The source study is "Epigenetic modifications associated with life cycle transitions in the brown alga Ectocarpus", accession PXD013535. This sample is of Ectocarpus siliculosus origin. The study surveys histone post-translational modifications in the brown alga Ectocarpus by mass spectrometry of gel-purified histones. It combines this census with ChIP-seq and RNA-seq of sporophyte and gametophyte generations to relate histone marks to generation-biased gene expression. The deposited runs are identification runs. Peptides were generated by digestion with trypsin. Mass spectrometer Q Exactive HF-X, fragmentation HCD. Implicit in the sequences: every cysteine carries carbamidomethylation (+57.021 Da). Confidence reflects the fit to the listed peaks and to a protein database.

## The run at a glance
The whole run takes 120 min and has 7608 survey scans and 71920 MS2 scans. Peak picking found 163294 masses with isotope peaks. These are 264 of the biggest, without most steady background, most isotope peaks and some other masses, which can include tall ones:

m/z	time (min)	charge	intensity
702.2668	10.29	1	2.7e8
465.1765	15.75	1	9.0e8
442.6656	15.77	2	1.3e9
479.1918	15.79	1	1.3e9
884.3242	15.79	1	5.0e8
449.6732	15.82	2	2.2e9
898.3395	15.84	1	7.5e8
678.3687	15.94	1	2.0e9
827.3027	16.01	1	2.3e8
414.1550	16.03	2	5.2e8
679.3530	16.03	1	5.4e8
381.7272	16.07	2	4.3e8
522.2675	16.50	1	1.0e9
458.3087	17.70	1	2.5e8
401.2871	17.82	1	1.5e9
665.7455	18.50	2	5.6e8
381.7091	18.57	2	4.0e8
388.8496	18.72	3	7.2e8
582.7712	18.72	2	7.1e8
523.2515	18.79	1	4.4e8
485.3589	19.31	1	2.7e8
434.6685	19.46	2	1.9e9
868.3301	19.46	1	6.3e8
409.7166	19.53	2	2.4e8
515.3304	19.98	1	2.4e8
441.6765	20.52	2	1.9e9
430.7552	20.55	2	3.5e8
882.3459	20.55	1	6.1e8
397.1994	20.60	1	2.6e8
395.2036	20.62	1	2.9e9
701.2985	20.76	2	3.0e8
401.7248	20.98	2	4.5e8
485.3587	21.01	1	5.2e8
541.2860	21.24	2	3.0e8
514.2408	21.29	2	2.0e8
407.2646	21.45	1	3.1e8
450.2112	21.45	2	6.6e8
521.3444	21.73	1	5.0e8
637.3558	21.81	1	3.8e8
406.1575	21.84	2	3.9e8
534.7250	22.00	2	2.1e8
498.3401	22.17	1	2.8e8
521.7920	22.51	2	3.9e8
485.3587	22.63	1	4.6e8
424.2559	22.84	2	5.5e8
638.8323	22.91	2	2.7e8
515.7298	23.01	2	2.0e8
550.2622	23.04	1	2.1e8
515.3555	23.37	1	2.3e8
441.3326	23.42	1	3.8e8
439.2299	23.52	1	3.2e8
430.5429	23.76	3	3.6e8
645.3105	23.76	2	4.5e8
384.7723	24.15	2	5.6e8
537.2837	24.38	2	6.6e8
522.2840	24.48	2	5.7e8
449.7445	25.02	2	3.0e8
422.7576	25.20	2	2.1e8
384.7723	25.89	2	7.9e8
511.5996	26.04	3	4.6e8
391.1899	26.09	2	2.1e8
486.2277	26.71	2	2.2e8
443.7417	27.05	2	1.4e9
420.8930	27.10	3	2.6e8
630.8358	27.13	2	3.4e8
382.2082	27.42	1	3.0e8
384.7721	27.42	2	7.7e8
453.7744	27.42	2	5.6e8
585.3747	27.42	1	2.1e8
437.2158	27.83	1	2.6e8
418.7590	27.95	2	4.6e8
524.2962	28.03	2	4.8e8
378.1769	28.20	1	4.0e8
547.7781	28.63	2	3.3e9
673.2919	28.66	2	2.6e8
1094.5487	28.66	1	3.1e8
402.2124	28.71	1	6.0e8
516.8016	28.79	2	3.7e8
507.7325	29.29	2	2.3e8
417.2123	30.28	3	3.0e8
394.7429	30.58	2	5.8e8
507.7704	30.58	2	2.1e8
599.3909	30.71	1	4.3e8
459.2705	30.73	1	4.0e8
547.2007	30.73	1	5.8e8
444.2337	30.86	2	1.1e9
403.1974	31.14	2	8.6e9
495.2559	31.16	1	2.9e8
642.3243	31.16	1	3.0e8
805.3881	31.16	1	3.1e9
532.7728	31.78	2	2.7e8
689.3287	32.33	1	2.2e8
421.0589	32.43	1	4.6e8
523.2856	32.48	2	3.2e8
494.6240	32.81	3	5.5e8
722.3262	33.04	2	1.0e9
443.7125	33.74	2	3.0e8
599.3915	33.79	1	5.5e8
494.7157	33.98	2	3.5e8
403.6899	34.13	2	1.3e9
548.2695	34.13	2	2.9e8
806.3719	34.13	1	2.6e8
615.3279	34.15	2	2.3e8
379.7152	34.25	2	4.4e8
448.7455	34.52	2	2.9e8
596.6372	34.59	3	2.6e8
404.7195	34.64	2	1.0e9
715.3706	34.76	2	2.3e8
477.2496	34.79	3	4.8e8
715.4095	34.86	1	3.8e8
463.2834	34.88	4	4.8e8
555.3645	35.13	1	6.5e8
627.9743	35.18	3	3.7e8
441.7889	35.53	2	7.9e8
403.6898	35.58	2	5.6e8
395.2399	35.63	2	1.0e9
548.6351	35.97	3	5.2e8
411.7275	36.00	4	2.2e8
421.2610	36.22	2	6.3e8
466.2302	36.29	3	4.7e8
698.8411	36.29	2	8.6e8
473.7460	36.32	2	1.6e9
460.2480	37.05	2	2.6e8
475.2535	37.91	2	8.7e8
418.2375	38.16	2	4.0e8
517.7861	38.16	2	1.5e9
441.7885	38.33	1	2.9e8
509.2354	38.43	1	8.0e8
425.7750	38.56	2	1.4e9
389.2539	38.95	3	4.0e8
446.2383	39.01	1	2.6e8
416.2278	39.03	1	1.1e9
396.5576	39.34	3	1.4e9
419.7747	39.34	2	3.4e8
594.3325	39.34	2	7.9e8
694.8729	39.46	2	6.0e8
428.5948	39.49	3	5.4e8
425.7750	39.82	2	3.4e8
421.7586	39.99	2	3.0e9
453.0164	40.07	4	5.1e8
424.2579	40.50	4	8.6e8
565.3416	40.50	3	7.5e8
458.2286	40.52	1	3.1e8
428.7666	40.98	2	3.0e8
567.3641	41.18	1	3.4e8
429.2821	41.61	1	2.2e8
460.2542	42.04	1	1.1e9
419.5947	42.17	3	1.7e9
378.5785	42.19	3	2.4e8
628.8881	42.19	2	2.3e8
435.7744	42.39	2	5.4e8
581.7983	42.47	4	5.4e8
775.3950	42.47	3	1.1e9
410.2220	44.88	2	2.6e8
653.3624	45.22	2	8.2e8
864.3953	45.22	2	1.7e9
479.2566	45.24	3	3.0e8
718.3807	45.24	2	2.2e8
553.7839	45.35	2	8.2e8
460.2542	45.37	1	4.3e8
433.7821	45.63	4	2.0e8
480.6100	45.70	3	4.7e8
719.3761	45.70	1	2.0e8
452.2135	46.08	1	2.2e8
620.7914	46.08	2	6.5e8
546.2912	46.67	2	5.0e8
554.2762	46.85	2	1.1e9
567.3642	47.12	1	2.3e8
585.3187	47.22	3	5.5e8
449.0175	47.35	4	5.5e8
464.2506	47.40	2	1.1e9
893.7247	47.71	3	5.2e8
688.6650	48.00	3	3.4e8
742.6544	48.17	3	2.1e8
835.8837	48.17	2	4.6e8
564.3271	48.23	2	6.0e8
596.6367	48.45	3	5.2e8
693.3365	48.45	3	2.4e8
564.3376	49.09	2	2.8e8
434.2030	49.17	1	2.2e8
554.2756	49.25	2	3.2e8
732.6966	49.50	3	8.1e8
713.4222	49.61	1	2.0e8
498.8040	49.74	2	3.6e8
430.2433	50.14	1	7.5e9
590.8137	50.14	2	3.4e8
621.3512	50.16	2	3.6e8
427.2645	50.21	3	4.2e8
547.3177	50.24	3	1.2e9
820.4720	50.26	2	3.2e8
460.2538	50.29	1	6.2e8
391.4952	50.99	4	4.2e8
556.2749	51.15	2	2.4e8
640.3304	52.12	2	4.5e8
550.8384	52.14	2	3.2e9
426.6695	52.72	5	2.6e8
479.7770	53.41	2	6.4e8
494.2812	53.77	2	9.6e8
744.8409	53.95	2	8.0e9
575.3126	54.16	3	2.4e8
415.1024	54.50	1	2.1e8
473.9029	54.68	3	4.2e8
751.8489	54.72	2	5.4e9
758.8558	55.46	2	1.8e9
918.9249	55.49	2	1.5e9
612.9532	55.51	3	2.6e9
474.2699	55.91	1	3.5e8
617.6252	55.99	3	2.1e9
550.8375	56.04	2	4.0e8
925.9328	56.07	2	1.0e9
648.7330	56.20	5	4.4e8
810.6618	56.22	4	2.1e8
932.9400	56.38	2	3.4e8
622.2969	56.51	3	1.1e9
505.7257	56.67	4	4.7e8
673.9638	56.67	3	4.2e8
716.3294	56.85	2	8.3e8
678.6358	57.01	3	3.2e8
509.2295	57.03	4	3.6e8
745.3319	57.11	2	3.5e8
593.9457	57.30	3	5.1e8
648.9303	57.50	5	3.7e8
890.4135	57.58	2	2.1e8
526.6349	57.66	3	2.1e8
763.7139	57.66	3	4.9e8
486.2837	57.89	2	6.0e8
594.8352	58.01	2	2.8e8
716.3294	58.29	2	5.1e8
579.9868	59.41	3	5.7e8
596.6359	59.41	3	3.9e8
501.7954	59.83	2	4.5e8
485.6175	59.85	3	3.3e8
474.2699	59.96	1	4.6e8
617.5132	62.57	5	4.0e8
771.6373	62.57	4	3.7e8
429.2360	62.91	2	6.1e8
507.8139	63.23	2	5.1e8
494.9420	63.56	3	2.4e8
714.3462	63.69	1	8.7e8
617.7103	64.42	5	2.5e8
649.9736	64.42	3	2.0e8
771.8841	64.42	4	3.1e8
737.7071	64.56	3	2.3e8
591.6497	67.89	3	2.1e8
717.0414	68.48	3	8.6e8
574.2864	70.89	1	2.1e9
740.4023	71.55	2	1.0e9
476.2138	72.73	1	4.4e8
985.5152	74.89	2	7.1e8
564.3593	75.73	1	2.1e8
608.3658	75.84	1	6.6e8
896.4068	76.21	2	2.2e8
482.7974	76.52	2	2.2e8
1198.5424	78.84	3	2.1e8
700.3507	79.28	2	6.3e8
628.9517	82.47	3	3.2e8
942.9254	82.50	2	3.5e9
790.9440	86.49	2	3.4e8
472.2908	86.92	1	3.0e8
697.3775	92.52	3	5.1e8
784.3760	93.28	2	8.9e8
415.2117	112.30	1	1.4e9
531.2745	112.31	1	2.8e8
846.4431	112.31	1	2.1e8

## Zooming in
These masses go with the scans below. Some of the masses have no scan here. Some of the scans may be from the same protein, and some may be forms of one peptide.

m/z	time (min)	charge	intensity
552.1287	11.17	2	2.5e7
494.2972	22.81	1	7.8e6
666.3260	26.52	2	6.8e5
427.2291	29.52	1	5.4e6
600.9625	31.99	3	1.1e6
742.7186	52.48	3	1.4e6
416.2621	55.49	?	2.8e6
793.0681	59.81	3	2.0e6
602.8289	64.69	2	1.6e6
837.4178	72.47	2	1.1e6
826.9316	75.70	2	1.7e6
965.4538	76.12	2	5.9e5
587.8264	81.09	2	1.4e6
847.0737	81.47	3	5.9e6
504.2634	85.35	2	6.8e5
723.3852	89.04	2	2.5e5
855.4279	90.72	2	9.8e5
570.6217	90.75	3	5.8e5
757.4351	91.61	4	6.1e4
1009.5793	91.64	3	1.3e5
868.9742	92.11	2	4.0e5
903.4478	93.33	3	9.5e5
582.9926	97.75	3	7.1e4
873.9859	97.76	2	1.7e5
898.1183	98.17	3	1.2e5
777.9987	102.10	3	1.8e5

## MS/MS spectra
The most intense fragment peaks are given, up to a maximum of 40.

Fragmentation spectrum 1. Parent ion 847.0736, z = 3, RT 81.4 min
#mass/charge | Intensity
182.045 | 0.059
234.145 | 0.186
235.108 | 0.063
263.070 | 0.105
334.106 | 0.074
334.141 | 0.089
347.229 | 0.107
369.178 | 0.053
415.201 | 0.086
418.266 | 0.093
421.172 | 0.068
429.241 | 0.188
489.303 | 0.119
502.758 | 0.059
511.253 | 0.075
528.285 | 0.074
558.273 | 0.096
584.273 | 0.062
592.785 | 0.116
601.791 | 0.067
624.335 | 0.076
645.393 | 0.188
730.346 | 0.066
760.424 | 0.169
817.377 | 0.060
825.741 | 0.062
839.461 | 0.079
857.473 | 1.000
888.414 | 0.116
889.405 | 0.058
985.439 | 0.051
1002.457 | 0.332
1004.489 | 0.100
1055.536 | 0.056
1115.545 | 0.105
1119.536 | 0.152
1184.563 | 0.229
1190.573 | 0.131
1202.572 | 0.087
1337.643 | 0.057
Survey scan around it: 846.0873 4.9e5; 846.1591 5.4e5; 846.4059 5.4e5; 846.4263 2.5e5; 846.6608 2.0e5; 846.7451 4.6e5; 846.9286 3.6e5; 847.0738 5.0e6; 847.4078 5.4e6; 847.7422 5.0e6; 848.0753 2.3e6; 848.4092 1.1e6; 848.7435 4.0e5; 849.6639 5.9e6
Ions assigned: {"1337.643": "y14", "429.241": "b4", "1115.545": "b12", "558.273": "b12(2+)", "1202.572": "b13", "601.791": "b13(2+)", "1184.563": "b13-H2O", "592.785": "b13-H2O(2+)", "730.346": "b16-H2O(2+)", "817.377": "b18-H2O(2+)", "888.414": "b20-H2O(2+)"}
Leading candidate: LESVSGRGSGQGSTSSSSAAASGGVWR(+14.02) (long shot)
Protein: UBR-type domain-containing protein (Esi_0038_0043, D8LLX0), if the peptide is right

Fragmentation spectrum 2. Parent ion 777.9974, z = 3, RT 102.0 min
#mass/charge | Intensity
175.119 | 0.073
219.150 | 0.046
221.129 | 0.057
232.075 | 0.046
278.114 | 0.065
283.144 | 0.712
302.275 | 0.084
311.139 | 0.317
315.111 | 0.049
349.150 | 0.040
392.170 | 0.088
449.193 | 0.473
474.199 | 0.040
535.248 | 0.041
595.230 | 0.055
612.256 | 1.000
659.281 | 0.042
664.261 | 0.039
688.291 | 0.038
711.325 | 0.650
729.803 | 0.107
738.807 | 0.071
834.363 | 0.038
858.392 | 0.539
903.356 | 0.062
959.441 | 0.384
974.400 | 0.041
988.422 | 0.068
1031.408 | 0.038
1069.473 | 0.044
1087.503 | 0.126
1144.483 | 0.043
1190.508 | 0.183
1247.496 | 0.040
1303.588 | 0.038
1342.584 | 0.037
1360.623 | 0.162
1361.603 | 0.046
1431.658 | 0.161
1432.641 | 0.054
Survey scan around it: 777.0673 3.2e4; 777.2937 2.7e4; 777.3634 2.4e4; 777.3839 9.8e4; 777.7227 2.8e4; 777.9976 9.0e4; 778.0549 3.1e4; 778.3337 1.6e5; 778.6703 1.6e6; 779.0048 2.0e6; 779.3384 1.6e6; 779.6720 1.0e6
Ions assigned: none
Leading candidate: none found

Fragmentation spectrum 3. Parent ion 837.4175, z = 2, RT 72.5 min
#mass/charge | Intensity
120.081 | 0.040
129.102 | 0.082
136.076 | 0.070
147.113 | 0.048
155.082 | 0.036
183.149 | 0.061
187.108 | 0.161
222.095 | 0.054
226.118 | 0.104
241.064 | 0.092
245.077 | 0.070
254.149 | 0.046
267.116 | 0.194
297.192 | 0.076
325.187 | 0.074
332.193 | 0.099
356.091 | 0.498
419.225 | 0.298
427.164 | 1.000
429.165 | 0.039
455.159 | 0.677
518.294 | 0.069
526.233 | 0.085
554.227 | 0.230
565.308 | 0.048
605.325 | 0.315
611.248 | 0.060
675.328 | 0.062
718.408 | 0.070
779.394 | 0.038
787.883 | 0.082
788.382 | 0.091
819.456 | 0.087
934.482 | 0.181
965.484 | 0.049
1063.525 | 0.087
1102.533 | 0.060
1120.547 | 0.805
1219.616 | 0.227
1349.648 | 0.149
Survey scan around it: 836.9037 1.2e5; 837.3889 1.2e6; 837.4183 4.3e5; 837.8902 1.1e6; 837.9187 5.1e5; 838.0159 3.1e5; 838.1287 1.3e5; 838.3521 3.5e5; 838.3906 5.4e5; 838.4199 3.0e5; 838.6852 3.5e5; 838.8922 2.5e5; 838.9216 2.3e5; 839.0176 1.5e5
Ions assigned: {"565.308": "y4", "965.484": "y7", "1349.648": "y11", "675.328": "y11(2+)", "787.883": "y14(2+)", "254.149": "b3", "325.187": "b4", "297.192": "a4", "136.076": "imm(Y)", "788.382": "y14(2+) 13C"}
Leading candidate: VPGAPTADWVDIYNR (very likely)
Protein: ATP-dependent Clp protease proteolytic subunit (CLP, D7FX14)

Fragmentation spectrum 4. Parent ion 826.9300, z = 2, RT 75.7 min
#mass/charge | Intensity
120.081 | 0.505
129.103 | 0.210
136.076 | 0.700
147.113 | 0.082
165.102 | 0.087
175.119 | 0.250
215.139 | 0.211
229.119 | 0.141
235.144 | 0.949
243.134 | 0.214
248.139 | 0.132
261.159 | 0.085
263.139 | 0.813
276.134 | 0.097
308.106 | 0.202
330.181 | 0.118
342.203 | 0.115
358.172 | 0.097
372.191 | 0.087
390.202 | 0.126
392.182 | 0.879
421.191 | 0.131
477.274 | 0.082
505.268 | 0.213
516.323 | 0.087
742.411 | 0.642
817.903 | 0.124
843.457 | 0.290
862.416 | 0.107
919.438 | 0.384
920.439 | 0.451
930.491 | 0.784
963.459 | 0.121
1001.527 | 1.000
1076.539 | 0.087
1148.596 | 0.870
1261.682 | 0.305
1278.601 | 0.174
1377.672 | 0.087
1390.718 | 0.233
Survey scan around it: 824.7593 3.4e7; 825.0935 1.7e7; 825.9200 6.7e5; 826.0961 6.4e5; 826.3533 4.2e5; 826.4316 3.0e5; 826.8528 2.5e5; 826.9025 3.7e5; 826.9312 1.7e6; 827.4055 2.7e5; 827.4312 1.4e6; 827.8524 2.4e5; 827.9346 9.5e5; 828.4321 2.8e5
Ions assigned: {"175.119": "y1", "742.411": "y6", "843.457": "y7", "930.491": "y8", "1001.527": "y9", "1148.596": "y10", "1261.682": "y11", "1390.718": "y12", "263.139": "b2", "392.182": "b3", "505.268": "b4", "235.144": "a2", "477.274": "a4", "215.139": "int(EL-CO)", "229.119": "int(VE)", "243.134": "int(EL)", "261.159": "int(LF)", "342.203": "int(VEL)", "372.191": "int(ELF-H2O)", "390.202": "int(ELF)", "120.081": "imm(F)", "136.076": "imm(Y)"}
Leading candidate: YVELFASTPEEIVR (near certain)
Protein: Heterogeneous nuclear ribonucleoprotein, putative (Esi_0004_0283, D8LML1)

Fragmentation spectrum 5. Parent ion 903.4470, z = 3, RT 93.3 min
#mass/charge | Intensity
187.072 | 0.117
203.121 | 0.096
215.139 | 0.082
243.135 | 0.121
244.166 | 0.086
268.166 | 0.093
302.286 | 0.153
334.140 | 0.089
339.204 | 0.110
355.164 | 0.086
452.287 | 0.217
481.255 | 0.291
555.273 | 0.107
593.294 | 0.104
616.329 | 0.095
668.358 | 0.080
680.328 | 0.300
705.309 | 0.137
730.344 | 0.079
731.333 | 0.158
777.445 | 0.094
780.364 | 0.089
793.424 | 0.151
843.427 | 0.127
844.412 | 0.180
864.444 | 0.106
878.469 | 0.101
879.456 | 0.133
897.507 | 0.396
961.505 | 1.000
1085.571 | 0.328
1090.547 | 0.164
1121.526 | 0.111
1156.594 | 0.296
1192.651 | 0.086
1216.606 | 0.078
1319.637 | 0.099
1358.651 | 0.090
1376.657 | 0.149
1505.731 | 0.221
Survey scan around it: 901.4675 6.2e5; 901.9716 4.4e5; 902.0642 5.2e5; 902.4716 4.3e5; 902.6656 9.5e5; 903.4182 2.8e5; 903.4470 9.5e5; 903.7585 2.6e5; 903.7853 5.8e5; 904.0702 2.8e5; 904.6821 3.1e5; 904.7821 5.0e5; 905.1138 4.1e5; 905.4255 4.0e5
Ions assigned: {"593.294": "y5", "680.328": "y6", "793.424": "y7", "864.444": "y8", "961.505": "y9", "481.255": "y9(2+)", "1090.547": "y10", "339.204": "b4", "452.287": "b5", "777.445": "b8", "1156.594": "b11", "1319.637": "b12", "1376.657": "b13", "1505.731": "b14", "616.329": "y6-CH4SO", "897.507": "y9-CH4SO", "1358.651": "b13-H2O", "187.072": "int(GE)", "215.139": "int(LT)", "243.135": "int(EL)", "268.166": "int(PAV)", "705.309": "int(PDLTYD)"}
Leading candidate: APAVLPDLTYDYGELEPAISGEIM(+15.99)K (near certain)
Protein: Superoxide dismutase (putativeMnSOD, D7FQ23)

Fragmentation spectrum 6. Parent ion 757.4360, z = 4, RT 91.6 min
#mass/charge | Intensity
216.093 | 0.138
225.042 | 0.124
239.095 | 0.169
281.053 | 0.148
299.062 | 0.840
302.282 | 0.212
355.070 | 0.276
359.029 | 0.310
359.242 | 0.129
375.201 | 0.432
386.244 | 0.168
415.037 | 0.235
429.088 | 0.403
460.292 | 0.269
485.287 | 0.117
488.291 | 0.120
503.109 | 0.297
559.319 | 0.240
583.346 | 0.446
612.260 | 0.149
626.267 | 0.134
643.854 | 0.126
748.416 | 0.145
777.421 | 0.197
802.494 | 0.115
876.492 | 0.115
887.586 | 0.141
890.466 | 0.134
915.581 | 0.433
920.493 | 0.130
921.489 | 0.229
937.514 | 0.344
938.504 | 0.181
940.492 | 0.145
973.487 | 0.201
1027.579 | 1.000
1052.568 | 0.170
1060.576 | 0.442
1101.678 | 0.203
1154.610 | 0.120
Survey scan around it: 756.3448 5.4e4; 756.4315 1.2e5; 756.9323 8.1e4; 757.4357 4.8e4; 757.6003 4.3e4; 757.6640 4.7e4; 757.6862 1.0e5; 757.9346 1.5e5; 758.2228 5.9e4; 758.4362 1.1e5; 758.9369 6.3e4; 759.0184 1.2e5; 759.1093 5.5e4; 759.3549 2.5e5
Ions assigned: {"559.319": "y5", "777.421": "y7", "876.492": "y8", "1060.576": "y10", "802.494": "b8", "915.581": "b9", "887.586": "a9"}
Leading candidate: AGRPPLPILPPPPPTPGPTLPSVFAPSLSR (toss-up)
Protein: RGS domain-containing protein (Esi_0121_0041, D8LDP3), if the peptide is right

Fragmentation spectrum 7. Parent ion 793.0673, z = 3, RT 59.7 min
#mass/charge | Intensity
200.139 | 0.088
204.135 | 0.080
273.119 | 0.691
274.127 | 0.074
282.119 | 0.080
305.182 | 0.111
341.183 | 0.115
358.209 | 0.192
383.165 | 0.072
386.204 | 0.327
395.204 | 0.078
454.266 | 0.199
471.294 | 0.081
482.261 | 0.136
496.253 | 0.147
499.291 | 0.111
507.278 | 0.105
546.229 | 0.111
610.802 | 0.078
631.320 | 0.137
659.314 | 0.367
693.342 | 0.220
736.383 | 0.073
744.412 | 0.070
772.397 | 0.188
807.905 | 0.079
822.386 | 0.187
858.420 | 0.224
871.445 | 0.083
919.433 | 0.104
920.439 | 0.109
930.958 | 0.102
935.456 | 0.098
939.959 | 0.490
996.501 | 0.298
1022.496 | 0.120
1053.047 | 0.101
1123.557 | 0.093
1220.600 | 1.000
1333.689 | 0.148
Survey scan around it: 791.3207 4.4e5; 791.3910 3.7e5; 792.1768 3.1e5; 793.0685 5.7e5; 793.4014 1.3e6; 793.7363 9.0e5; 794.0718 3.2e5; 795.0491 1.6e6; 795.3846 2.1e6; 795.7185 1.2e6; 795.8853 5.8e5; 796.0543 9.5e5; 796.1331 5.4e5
Ions assigned: {"204.135": "y2", "305.182": "y3", "507.278": "y5", "693.342": "y7", "822.386": "y8", "935.456": "y9", "1022.496": "y10", "1123.557": "y11", "1220.600": "y12", "610.802": "y12(2+)", "1333.689": "y13", "807.905": "y16(2+)", "858.420": "y17(2+)", "939.959": "y18(2+)", "996.501": "y19(2+)", "1053.047": "y20(2+)", "273.119": "b3", "386.204": "b4", "499.291": "b5", "871.445": "b17(2+)", "930.958": "y18-H2O(2+)", "482.261": "b5-NH3", "358.209": "a4", "471.294": "a5", "282.119": "int(SGH)", "383.165": "int(TSGH)", "395.204": "int(SGHL)"}
Leading candidate: TGNLLYTSGHLPTSLEGETTTGK (near certain)
Protein: Translation Initiation Inhibitor (Esi_0066_0076, D8LRH0)

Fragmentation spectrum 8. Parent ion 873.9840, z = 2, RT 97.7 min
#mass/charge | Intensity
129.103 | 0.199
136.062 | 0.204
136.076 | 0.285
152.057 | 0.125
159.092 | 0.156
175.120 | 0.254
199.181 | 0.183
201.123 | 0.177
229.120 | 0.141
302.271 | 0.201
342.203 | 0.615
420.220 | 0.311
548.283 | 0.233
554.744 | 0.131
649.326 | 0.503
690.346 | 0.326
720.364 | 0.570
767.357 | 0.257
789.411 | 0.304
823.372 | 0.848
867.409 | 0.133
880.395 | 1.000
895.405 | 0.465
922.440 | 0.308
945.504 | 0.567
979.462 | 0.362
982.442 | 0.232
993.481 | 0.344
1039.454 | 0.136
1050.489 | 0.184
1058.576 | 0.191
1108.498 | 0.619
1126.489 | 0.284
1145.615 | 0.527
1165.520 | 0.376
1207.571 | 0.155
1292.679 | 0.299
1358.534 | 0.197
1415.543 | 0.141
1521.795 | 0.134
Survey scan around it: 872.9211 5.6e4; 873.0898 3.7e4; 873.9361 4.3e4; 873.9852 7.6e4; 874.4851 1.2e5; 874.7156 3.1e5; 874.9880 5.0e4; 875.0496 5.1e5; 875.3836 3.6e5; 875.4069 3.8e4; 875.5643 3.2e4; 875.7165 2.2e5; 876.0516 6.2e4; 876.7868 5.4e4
Ions assigned: {"175.120": "y1", "690.346": "y6", "789.411": "y7", "945.504": "y9", "1058.576": "y10", "1145.615": "y11", "1292.679": "y12", "342.203": "b3", "199.181": "a2"}
Leading candidate: IIDLFSLGVVGEEVTR (near certain)
Protein: Tyrosine kinase, EPH (Ephrin) receptor family (Esi_0039_0059, D7FZX4)

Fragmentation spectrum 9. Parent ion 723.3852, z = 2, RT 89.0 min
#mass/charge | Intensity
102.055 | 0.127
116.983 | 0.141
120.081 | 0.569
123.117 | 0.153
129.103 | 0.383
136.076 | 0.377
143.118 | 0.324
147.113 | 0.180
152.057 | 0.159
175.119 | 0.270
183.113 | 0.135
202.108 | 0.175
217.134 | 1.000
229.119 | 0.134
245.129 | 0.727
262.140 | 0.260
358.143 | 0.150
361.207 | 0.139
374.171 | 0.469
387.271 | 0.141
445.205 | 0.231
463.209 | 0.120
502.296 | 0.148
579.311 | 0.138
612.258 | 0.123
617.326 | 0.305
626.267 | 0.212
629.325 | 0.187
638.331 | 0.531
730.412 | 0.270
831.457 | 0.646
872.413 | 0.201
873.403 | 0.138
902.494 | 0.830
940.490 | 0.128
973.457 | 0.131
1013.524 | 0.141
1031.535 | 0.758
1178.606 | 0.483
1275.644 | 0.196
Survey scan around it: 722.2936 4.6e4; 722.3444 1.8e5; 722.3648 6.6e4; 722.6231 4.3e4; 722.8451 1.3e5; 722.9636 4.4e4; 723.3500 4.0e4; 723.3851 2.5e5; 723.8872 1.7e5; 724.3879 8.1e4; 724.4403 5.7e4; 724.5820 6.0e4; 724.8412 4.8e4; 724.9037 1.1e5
Ions assigned: {"175.119": "y1", "387.271": "y3", "502.296": "y4", "617.326": "y5", "730.412": "y6", "831.457": "y7", "902.494": "y8", "1031.535": "y9", "1178.606": "y10", "638.331": "y11(2+)", "1013.524": "y9-H2O", "629.325": "y11-H2O(2+)", "143.118": "a2", "217.134": "int(PF-CO)", "229.119": "int(ID)", "245.129": "int(PF)", "374.171": "int(PFE)", "445.205": "int(PFEA)", "102.055": "imm(E)", "120.081": "imm(F)"}
Leading candidate: GLPFEATIDDVLR (near certain)
Protein: Heterogeneous nuclear ribonucleoprotein, putative (Esi_0004_0283, D8LML1)

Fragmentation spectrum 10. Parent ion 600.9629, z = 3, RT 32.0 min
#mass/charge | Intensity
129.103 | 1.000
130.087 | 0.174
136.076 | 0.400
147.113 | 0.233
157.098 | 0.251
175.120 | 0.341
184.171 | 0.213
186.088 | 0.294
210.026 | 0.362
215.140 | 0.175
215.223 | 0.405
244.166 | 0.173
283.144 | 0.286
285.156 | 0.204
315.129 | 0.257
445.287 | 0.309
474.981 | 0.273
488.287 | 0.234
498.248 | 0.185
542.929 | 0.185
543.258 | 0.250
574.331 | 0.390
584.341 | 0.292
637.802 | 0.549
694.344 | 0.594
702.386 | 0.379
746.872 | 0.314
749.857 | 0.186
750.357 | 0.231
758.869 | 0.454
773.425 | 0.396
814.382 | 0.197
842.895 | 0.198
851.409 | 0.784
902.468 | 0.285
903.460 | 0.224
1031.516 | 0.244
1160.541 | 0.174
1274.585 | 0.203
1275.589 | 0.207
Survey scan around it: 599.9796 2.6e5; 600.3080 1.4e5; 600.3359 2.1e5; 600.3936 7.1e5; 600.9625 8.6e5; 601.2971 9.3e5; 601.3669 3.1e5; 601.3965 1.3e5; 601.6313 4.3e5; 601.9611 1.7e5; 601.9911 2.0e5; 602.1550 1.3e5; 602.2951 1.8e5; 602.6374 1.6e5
Ions assigned: {"147.113": "y1", "445.287": "y4", "574.331": "y5", "702.386": "y6", "773.425": "y7", "902.468": "y8", "1031.516": "y9", "1160.541": "y10", "1274.585": "y11", "637.802": "y11(2+)", "694.344": "y12(2+)", "758.869": "y13(2+)", "851.409": "y15(2+)", "157.098": "b2", "285.156": "b3", "130.087": "y1-NH3", "749.857": "y13-H2O(2+)", "750.357": "y13-NH3(2+)", "814.382": "y14-NH3(2+)", "842.895": "y15-NH3(2+)", "129.103": "a2", "186.088": "int(GQ)", "315.129": "int(GQE)", "1275.589": "y11 13C"}
Leading candidate: VGQELNEEEAQEAARK (near certain)
Protein: Translation Initiation Inhibitor (Esi_0066_0076, D8LRH0)

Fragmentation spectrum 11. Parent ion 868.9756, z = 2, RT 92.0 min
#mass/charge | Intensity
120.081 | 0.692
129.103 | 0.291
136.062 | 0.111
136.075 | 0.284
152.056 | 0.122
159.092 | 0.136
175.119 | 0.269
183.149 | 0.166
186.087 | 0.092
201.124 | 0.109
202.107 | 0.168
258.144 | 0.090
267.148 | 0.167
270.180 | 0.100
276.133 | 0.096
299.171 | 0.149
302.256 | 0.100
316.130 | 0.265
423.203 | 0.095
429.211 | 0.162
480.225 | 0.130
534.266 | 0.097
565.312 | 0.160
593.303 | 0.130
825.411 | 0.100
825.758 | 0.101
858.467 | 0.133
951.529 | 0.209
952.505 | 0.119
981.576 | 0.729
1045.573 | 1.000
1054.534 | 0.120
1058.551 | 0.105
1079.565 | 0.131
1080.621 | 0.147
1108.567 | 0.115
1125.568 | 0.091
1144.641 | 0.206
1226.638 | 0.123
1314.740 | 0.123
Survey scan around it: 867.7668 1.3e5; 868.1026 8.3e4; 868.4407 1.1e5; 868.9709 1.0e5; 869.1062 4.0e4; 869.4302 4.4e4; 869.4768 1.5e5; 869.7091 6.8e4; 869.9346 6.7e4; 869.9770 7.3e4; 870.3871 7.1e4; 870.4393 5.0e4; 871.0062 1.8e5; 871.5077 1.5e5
Ions assigned: {"175.119": "y1", "1045.573": "y9", "1144.641": "y10", "1314.740": "y12", "423.203": "b3", "480.225": "b4", "593.303": "b5", "981.576": "y9-CH4SO", "267.148": "a2", "565.312": "a5", "270.180": "int(GLV)", "299.171": "int(QGL)", "120.081": "imm(F)"}
Leading candidate: FFQGLVPLDVVM(+15.99)VTR (very likely)
Protein: Heterogeneous nuclear ribonucleoprotein, putative (Esi_0004_0283, D8LML1)

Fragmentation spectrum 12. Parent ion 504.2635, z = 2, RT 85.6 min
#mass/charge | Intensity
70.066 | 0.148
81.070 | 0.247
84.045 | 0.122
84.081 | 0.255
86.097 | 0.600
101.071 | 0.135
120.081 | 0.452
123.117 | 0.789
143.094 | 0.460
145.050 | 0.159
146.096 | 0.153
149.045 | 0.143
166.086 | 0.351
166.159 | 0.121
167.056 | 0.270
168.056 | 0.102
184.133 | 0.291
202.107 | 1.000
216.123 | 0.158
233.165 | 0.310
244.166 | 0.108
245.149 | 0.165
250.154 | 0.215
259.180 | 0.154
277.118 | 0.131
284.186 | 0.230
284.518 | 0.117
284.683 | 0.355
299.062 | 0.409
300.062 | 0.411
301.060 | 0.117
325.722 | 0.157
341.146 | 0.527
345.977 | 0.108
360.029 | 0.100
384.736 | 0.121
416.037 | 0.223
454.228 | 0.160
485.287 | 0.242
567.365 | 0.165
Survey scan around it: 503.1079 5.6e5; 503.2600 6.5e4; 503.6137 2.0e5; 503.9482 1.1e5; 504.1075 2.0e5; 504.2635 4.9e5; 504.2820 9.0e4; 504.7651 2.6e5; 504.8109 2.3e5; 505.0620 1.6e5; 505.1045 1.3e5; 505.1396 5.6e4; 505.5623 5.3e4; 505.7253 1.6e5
Ions assigned: none
Leading candidate: none found

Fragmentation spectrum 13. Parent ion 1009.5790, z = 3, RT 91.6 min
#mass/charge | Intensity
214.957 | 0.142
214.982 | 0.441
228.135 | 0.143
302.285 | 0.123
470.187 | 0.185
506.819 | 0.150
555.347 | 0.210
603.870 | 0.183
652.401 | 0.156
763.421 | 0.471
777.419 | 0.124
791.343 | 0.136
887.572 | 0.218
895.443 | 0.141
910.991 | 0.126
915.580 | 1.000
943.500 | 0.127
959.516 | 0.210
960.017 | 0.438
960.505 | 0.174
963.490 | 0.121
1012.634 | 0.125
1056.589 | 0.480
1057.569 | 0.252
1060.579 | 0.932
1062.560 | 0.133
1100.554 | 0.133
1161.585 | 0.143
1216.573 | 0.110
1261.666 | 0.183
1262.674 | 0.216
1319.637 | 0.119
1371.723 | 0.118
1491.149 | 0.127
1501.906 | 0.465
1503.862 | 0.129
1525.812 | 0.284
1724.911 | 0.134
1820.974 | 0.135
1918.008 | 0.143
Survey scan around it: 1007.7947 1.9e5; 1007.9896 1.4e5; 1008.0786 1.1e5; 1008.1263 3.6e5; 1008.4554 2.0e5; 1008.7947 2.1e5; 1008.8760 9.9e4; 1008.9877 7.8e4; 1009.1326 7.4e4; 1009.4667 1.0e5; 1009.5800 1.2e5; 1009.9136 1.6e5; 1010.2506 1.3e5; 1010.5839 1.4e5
Ions assigned: {"777.419": "y7", "1060.579": "y10", "1525.812": "y15", "763.421": "y15(2+)", "1820.974": "y18", "910.991": "y18(2+)", "1918.008": "y19", "959.516": "y19(2+)", "1056.589": "y21(2+)", "915.580": "b9", "1012.634": "b10", "506.819": "b10(2+)", "555.347": "b11(2+)", "603.870": "b12(2+)", "652.401": "b13(2+)", "1501.906": "b15", "960.017": "y19(2+) 13C"}
Leading candidate: AGRPPLPILPPPPPTPGPTLPSVFAPSLSR (very likely)
Protein: RGS domain-containing protein (Esi_0121_0041, D8LDP3)

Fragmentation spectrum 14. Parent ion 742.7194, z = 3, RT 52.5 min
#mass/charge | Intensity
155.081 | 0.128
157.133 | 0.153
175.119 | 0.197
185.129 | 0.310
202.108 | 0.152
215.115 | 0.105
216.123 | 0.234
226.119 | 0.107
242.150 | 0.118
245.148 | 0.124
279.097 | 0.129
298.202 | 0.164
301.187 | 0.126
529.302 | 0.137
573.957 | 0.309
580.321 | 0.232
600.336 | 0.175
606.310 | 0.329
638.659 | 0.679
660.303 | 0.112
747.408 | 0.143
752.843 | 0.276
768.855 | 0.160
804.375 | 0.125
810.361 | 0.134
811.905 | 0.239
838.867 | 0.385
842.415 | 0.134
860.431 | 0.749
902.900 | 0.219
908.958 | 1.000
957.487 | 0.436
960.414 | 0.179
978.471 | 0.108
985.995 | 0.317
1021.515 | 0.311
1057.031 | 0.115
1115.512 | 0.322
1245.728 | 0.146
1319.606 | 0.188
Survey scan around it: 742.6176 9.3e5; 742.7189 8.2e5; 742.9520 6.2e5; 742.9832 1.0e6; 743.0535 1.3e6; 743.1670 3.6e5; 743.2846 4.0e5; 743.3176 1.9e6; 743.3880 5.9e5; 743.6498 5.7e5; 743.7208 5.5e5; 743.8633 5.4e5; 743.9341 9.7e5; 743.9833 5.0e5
Ions assigned: {"175.119": "y1", "811.905": "y16(2+)", "860.431": "y17(2+)", "908.958": "y18(2+)", "957.487": "y19(2+)", "985.995": "y20(2+)", "1021.515": "y21(2+)", "1057.031": "y22(2+)", "185.129": "b2", "157.133": "a2", "226.119": "int(AGP)"}
Leading candidate: IAAGPPPPETGGGGLGPPGRWER (very likely)
Protein: Uncharacterized protein (Esi_0062_0006, D8LR20)

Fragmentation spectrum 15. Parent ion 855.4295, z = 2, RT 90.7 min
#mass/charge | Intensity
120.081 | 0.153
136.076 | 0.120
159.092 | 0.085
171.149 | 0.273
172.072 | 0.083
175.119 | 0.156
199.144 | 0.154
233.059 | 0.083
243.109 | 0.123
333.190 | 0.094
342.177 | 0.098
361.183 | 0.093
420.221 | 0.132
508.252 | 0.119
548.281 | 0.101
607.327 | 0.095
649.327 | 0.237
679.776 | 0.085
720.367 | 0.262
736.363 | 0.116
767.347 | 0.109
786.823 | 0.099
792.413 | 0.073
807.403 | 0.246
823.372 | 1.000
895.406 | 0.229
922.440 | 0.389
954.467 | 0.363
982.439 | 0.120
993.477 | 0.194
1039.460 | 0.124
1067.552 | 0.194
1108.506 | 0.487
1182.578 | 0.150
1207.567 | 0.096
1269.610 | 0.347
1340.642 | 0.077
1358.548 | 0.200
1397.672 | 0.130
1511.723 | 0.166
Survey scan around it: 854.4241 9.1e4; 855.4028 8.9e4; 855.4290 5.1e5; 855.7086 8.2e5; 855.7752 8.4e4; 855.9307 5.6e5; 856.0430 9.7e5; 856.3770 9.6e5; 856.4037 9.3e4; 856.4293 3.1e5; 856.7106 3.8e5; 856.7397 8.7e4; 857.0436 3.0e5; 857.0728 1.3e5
Ions assigned: {"175.119": "y1", "361.183": "y3", "508.252": "y4", "607.327": "y5", "736.363": "y6", "807.403": "y7", "954.467": "y8", "1067.552": "y9", "1182.578": "y10", "1269.610": "y11", "1340.642": "y12", "1397.672": "y13", "1511.723": "y14", "199.144": "b2", "171.149": "a2", "243.109": "int(NGA)", "342.177": "int(VNGA)", "120.081": "imm(F)"}
Leading candidate: VVNGASDLFAEVFGER (near certain)
Protein: Translation Initiation Inhibitor (Esi_0066_0076, D8LRH0)

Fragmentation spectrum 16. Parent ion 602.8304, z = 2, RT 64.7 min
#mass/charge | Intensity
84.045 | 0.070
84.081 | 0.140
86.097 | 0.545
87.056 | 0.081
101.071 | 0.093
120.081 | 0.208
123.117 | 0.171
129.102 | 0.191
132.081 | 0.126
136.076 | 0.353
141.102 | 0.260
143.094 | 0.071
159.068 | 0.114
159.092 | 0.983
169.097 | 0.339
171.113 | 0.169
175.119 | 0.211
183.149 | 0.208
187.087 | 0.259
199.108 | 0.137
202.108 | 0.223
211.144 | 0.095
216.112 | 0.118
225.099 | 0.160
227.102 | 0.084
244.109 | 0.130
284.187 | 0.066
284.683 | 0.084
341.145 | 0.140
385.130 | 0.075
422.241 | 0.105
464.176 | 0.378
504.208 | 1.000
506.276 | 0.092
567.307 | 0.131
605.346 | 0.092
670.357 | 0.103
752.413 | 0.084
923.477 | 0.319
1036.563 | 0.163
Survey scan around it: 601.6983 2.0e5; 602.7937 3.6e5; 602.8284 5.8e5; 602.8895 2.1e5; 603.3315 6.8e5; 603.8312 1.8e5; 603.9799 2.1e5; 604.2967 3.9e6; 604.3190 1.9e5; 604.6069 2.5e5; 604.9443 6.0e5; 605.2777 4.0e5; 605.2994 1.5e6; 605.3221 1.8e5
Ions assigned: {"175.119": "y1", "506.276": "y4", "605.346": "y5", "752.413": "y6", "923.477": "y8", "1036.563": "y9", "567.307": "y10(2+)", "169.097": "b2", "141.102": "a2", "86.097": "imm(L/I)", "87.056": "imm(N)", "120.081": "imm(F)"}
Leading candidate: APLGNFVMTVR (near certain)
Protein: Translation Initiation Inhibitor (Esi_0066_0076, D8LRH0)

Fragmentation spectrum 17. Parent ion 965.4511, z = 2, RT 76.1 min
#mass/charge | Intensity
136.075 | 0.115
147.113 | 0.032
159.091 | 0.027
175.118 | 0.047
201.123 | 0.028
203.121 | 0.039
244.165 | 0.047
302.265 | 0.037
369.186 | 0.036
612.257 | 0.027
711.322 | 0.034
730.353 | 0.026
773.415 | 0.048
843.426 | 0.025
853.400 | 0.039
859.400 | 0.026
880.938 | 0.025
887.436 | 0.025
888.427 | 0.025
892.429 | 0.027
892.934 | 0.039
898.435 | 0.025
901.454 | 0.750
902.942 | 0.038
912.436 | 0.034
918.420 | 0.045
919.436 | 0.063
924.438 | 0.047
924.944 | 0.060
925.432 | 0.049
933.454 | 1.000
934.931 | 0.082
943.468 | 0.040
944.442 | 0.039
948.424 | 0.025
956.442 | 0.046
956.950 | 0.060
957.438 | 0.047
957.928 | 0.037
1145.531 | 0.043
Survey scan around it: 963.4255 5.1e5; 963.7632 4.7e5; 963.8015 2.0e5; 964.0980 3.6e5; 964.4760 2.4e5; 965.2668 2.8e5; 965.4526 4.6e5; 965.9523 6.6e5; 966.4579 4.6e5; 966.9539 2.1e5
Ions assigned: none
Leading candidate: unidentified

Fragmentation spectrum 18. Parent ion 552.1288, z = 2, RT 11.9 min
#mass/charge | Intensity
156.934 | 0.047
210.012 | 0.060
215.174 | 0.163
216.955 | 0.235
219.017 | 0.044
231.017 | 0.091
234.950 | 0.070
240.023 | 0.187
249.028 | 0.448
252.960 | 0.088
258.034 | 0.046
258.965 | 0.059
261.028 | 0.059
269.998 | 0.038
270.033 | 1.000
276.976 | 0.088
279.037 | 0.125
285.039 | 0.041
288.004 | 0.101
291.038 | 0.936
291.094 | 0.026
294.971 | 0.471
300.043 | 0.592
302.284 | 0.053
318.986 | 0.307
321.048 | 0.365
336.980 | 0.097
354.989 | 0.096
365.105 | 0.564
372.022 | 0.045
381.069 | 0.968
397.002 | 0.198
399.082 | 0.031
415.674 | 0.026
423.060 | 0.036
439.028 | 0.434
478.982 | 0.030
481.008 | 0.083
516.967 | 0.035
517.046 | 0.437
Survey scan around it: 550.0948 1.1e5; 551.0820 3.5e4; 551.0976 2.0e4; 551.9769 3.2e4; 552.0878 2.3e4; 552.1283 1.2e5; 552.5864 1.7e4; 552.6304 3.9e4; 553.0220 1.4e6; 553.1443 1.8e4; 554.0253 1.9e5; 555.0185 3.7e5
Ions assigned: none
Leading candidate: none found

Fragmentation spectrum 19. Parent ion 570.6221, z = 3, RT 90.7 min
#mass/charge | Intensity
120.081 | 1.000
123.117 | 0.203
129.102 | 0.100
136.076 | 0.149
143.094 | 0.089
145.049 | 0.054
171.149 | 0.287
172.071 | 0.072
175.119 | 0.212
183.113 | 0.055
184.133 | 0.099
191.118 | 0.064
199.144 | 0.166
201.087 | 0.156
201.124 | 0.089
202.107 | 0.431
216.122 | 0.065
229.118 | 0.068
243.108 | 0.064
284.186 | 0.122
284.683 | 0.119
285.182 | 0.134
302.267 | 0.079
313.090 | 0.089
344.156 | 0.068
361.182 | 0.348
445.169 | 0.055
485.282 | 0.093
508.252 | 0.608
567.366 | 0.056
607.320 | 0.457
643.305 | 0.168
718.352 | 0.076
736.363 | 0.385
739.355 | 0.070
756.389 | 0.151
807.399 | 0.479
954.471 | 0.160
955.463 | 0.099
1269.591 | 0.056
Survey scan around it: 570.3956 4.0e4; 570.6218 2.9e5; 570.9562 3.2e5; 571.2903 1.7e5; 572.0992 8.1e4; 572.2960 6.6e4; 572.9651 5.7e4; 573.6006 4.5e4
Same neutral mass as scan 15, in a different charge state and at about the same time. The peaks in common include scan 15's b2, y1, y3, y4, y5, y6, y7 and y8.
Ions assigned: {"175.119": "y1", "361.182": "y3", "508.252": "y4", "607.320": "y5", "736.363": "y6", "807.399": "y7", "954.471": "y8", "199.144": "b2", "643.305": "b7", "756.389": "b8", "344.156": "y3-NH3", "718.352": "y6-H2O", "739.355": "b8-NH3", "171.149": "a2", "172.071": "int(NG)", "201.087": "int(AE)", "201.124": "int(DL-CO)", "229.118": "int(DL)", "243.108": "int(NGA)", "120.081": "imm(F)"}
Leading candidate: VVNGASDLFAEVFGER (near certain)
Protein: Translation Initiation Inhibitor (Esi_0066_0076, D8LRH0)

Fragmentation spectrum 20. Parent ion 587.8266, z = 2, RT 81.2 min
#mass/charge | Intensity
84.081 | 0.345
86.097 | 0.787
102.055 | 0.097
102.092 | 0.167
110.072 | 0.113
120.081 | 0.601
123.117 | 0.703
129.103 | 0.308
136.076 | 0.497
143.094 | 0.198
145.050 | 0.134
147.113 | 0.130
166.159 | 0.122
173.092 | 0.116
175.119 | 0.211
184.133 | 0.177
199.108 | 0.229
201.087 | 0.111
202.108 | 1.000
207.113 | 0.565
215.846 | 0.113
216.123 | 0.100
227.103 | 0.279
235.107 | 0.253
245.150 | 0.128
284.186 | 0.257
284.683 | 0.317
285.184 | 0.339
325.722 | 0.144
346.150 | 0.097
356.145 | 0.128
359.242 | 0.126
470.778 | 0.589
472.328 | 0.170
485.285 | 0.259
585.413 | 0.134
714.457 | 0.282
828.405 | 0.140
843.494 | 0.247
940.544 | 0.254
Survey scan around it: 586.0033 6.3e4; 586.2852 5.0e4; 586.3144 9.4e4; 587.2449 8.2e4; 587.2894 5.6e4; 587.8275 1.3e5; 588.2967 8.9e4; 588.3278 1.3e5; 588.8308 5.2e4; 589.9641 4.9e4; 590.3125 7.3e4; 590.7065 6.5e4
Ions assigned: {"175.119": "y1", "359.242": "y3", "472.328": "y4", "585.413": "y5", "714.457": "y6", "843.494": "y7", "940.544": "y8", "470.778": "y8(2+)", "235.107": "b2", "207.113": "a2", "356.145": "int(PEE)", "86.097": "imm(L/I)", "102.055": "imm(E)", "120.081": "imm(F)"}
Leading candidate: FSPEELLALR (near certain)
Protein: Uncharacterized protein (Esi_0062_0006, D8LR20)

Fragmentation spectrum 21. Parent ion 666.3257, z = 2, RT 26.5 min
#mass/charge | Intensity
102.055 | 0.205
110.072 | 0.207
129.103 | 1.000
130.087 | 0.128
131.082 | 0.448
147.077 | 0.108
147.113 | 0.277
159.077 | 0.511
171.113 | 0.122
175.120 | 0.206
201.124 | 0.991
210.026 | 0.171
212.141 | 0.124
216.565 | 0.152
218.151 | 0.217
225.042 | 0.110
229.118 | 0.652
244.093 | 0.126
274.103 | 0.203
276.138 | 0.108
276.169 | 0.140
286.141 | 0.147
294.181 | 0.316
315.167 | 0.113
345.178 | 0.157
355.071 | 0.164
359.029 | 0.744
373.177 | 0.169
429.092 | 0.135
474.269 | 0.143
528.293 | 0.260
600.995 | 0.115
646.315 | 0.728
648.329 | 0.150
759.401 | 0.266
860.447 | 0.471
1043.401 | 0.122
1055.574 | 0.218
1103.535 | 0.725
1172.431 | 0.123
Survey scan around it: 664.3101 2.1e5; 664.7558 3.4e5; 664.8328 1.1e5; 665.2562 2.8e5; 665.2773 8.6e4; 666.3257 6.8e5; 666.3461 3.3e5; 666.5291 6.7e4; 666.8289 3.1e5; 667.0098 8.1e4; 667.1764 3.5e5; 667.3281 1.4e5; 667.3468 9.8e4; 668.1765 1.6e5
Ions assigned: {"147.113": "y1", "218.151": "y2", "474.269": "y4", "646.315": "y6", "759.401": "y7", "860.447": "y8", "1103.535": "y11", "229.118": "b2", "286.141": "b3", "129.103": "y1-H2O", "130.087": "y1-NH3", "201.124": "a2", "171.113": "int(LG)", "244.093": "int(DQ)", "102.055": "imm(E)"}
Leading candidate: VEGGETLGDQQAK (near certain)
Protein: phenylalanine--tRNA ligase (Esi_0036_0043, D8LLA6)

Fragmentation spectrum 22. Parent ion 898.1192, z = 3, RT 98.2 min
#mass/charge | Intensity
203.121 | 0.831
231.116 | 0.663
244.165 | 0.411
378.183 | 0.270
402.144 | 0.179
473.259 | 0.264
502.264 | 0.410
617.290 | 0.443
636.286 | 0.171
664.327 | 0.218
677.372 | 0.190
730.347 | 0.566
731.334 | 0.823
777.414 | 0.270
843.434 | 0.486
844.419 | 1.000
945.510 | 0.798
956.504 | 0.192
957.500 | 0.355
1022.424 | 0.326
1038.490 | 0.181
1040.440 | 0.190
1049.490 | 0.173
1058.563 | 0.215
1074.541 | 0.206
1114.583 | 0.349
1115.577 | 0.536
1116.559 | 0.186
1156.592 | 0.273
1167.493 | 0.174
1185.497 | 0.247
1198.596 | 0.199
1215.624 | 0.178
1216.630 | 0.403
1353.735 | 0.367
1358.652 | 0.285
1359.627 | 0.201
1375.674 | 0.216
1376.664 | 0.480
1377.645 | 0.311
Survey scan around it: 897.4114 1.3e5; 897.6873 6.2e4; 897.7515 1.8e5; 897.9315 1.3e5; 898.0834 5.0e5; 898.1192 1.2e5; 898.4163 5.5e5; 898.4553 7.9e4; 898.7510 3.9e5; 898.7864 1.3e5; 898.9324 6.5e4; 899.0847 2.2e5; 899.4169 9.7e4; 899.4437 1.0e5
Relative to scan 5, this peptide measures about 15.98 Da lighter. The peaks in common include scan 5's b11 and b13. Shifted by that mass, divided by the ion's charge: that scan's y9 to 945.510, y9(2+) to 473.259, y10 to 1074.541.
Ions assigned: {"664.327": "y6", "777.414": "y7", "945.510": "y9", "473.259": "y9(2+)", "1074.541": "y10", "1156.592": "b11", "1376.664": "b13", "502.264": "y4-H2O", "1358.652": "b13-H2O"}
Leading candidate: APAVLPDLTYDYGELEPAISGEIMK (very likely)
Protein: Superoxide dismutase (putativeMnSOD, D7FQ23)
Likely also present: MVFTSSADGGSYICTGTLLNNGNSPK, charge 3, m/z 897.75; its peaks: b2 231.116, y2 244.165, b3 378.183, y7 730.347, y11 1114.583, y12 1215.624

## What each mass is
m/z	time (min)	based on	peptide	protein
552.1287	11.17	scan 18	unknown	-
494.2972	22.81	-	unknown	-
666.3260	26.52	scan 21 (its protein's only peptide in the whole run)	VEGGETLGDQQAK	phenylalanine--tRNA ligase (D8LLA6) (rests on one peptide)
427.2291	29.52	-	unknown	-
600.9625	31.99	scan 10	VGQELNEEEAQEAARK	Translation Initiation Inhibitor (D8LRH0)
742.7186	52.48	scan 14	IAAGPPPPETGGGGLGPPGRWER	Uncharacterized protein (D8LR20)
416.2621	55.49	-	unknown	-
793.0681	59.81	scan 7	TGNLLYTSGHLPTSLEGETTTGK	Translation Initiation Inhibitor (D8LRH0)
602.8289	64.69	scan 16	APLGNFVMTVR	Translation Initiation Inhibitor (D8LRH0)
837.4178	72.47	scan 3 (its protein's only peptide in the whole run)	VPGAPTADWVDIYNR	CLP (rests on one peptide)
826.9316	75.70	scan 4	YVELFASTPEEIVR	Heterogeneous nuclear ribonucleoprotein, putative (D8LML1)
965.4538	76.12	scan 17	unknown	-
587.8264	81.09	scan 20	FSPEELLALR	Uncharacterized protein (D8LR20)
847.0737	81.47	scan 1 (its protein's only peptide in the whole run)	LESVSGRGSGQGSTSSSSAAASGGVWR(+14.02) (only a guess)	UBR-type domain-containing protein (D8LLX0), if the peptide is right (rests on one peptide)
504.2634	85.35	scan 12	unknown	-
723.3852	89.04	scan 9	GLPFEATIDDVLR	Heterogeneous nuclear ribonucleoprotein, putative (D8LML1)
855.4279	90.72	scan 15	VVNGASDLFAEVFGER	Translation Initiation Inhibitor (D8LRH0)
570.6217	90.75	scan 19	VVNGASDLFAEVFGER	Translation Initiation Inhibitor (D8LRH0)
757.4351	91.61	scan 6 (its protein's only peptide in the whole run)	AGRPPLPILPPPPPTPGPTLPSVFAPSLSR (uncertain)	RGS domain-containing protein (D8LDP3), if the peptide is right (rests on one peptide)
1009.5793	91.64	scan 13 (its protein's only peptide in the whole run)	AGRPPLPILPPPPPTPGPTLPSVFAPSLSR	RGS domain-containing protein (D8LDP3) (rests on one peptide)
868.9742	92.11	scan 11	FFQGLVPLDVVM(+15.99)VTR	Heterogeneous nuclear ribonucleoprotein, putative (D8LML1)
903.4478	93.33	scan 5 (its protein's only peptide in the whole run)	APAVLPDLTYDYGELEPAISGEIM(+15.99)K	putativeMnSOD (rests on one peptide)
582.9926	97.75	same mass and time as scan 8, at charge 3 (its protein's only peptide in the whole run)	IIDLFSLGVVGEEVTR	Tyrosine kinase, EPH (Ephrin) receptor family (D7FZX4) (rests on one peptide)
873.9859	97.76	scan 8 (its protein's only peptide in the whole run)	IIDLFSLGVVGEEVTR	Tyrosine kinase, EPH (Ephrin) receptor family (D7FZX4) (rests on one peptide)
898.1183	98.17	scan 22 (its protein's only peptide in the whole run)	APAVLPDLTYDYGELEPAISGEIMK	putativeMnSOD (rests on one peptide)
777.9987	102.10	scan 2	unknown	-

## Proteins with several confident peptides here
- Scans 4, 9 and 11: 3 peptides of Heterogeneous nuclear ribonucleoprotein, putative (Esi_0004_0283, D8LML1). These scans cover residues 96-123 and 287-300 of its 305 residues.
- Scans 7, 10, 15, 16 and 19: 4 peptides of Translation Initiation Inhibitor (Esi_0066_0076, D8LRH0). These scans cover residues 37-86 and 127-142 of its 186 residues.
- Scans 14 and 20: 2 peptides of Uncharacterized protein (Esi_0062_0006, D8LR20). These scans cover residues 126-148 and 162-171 of its 449 residues.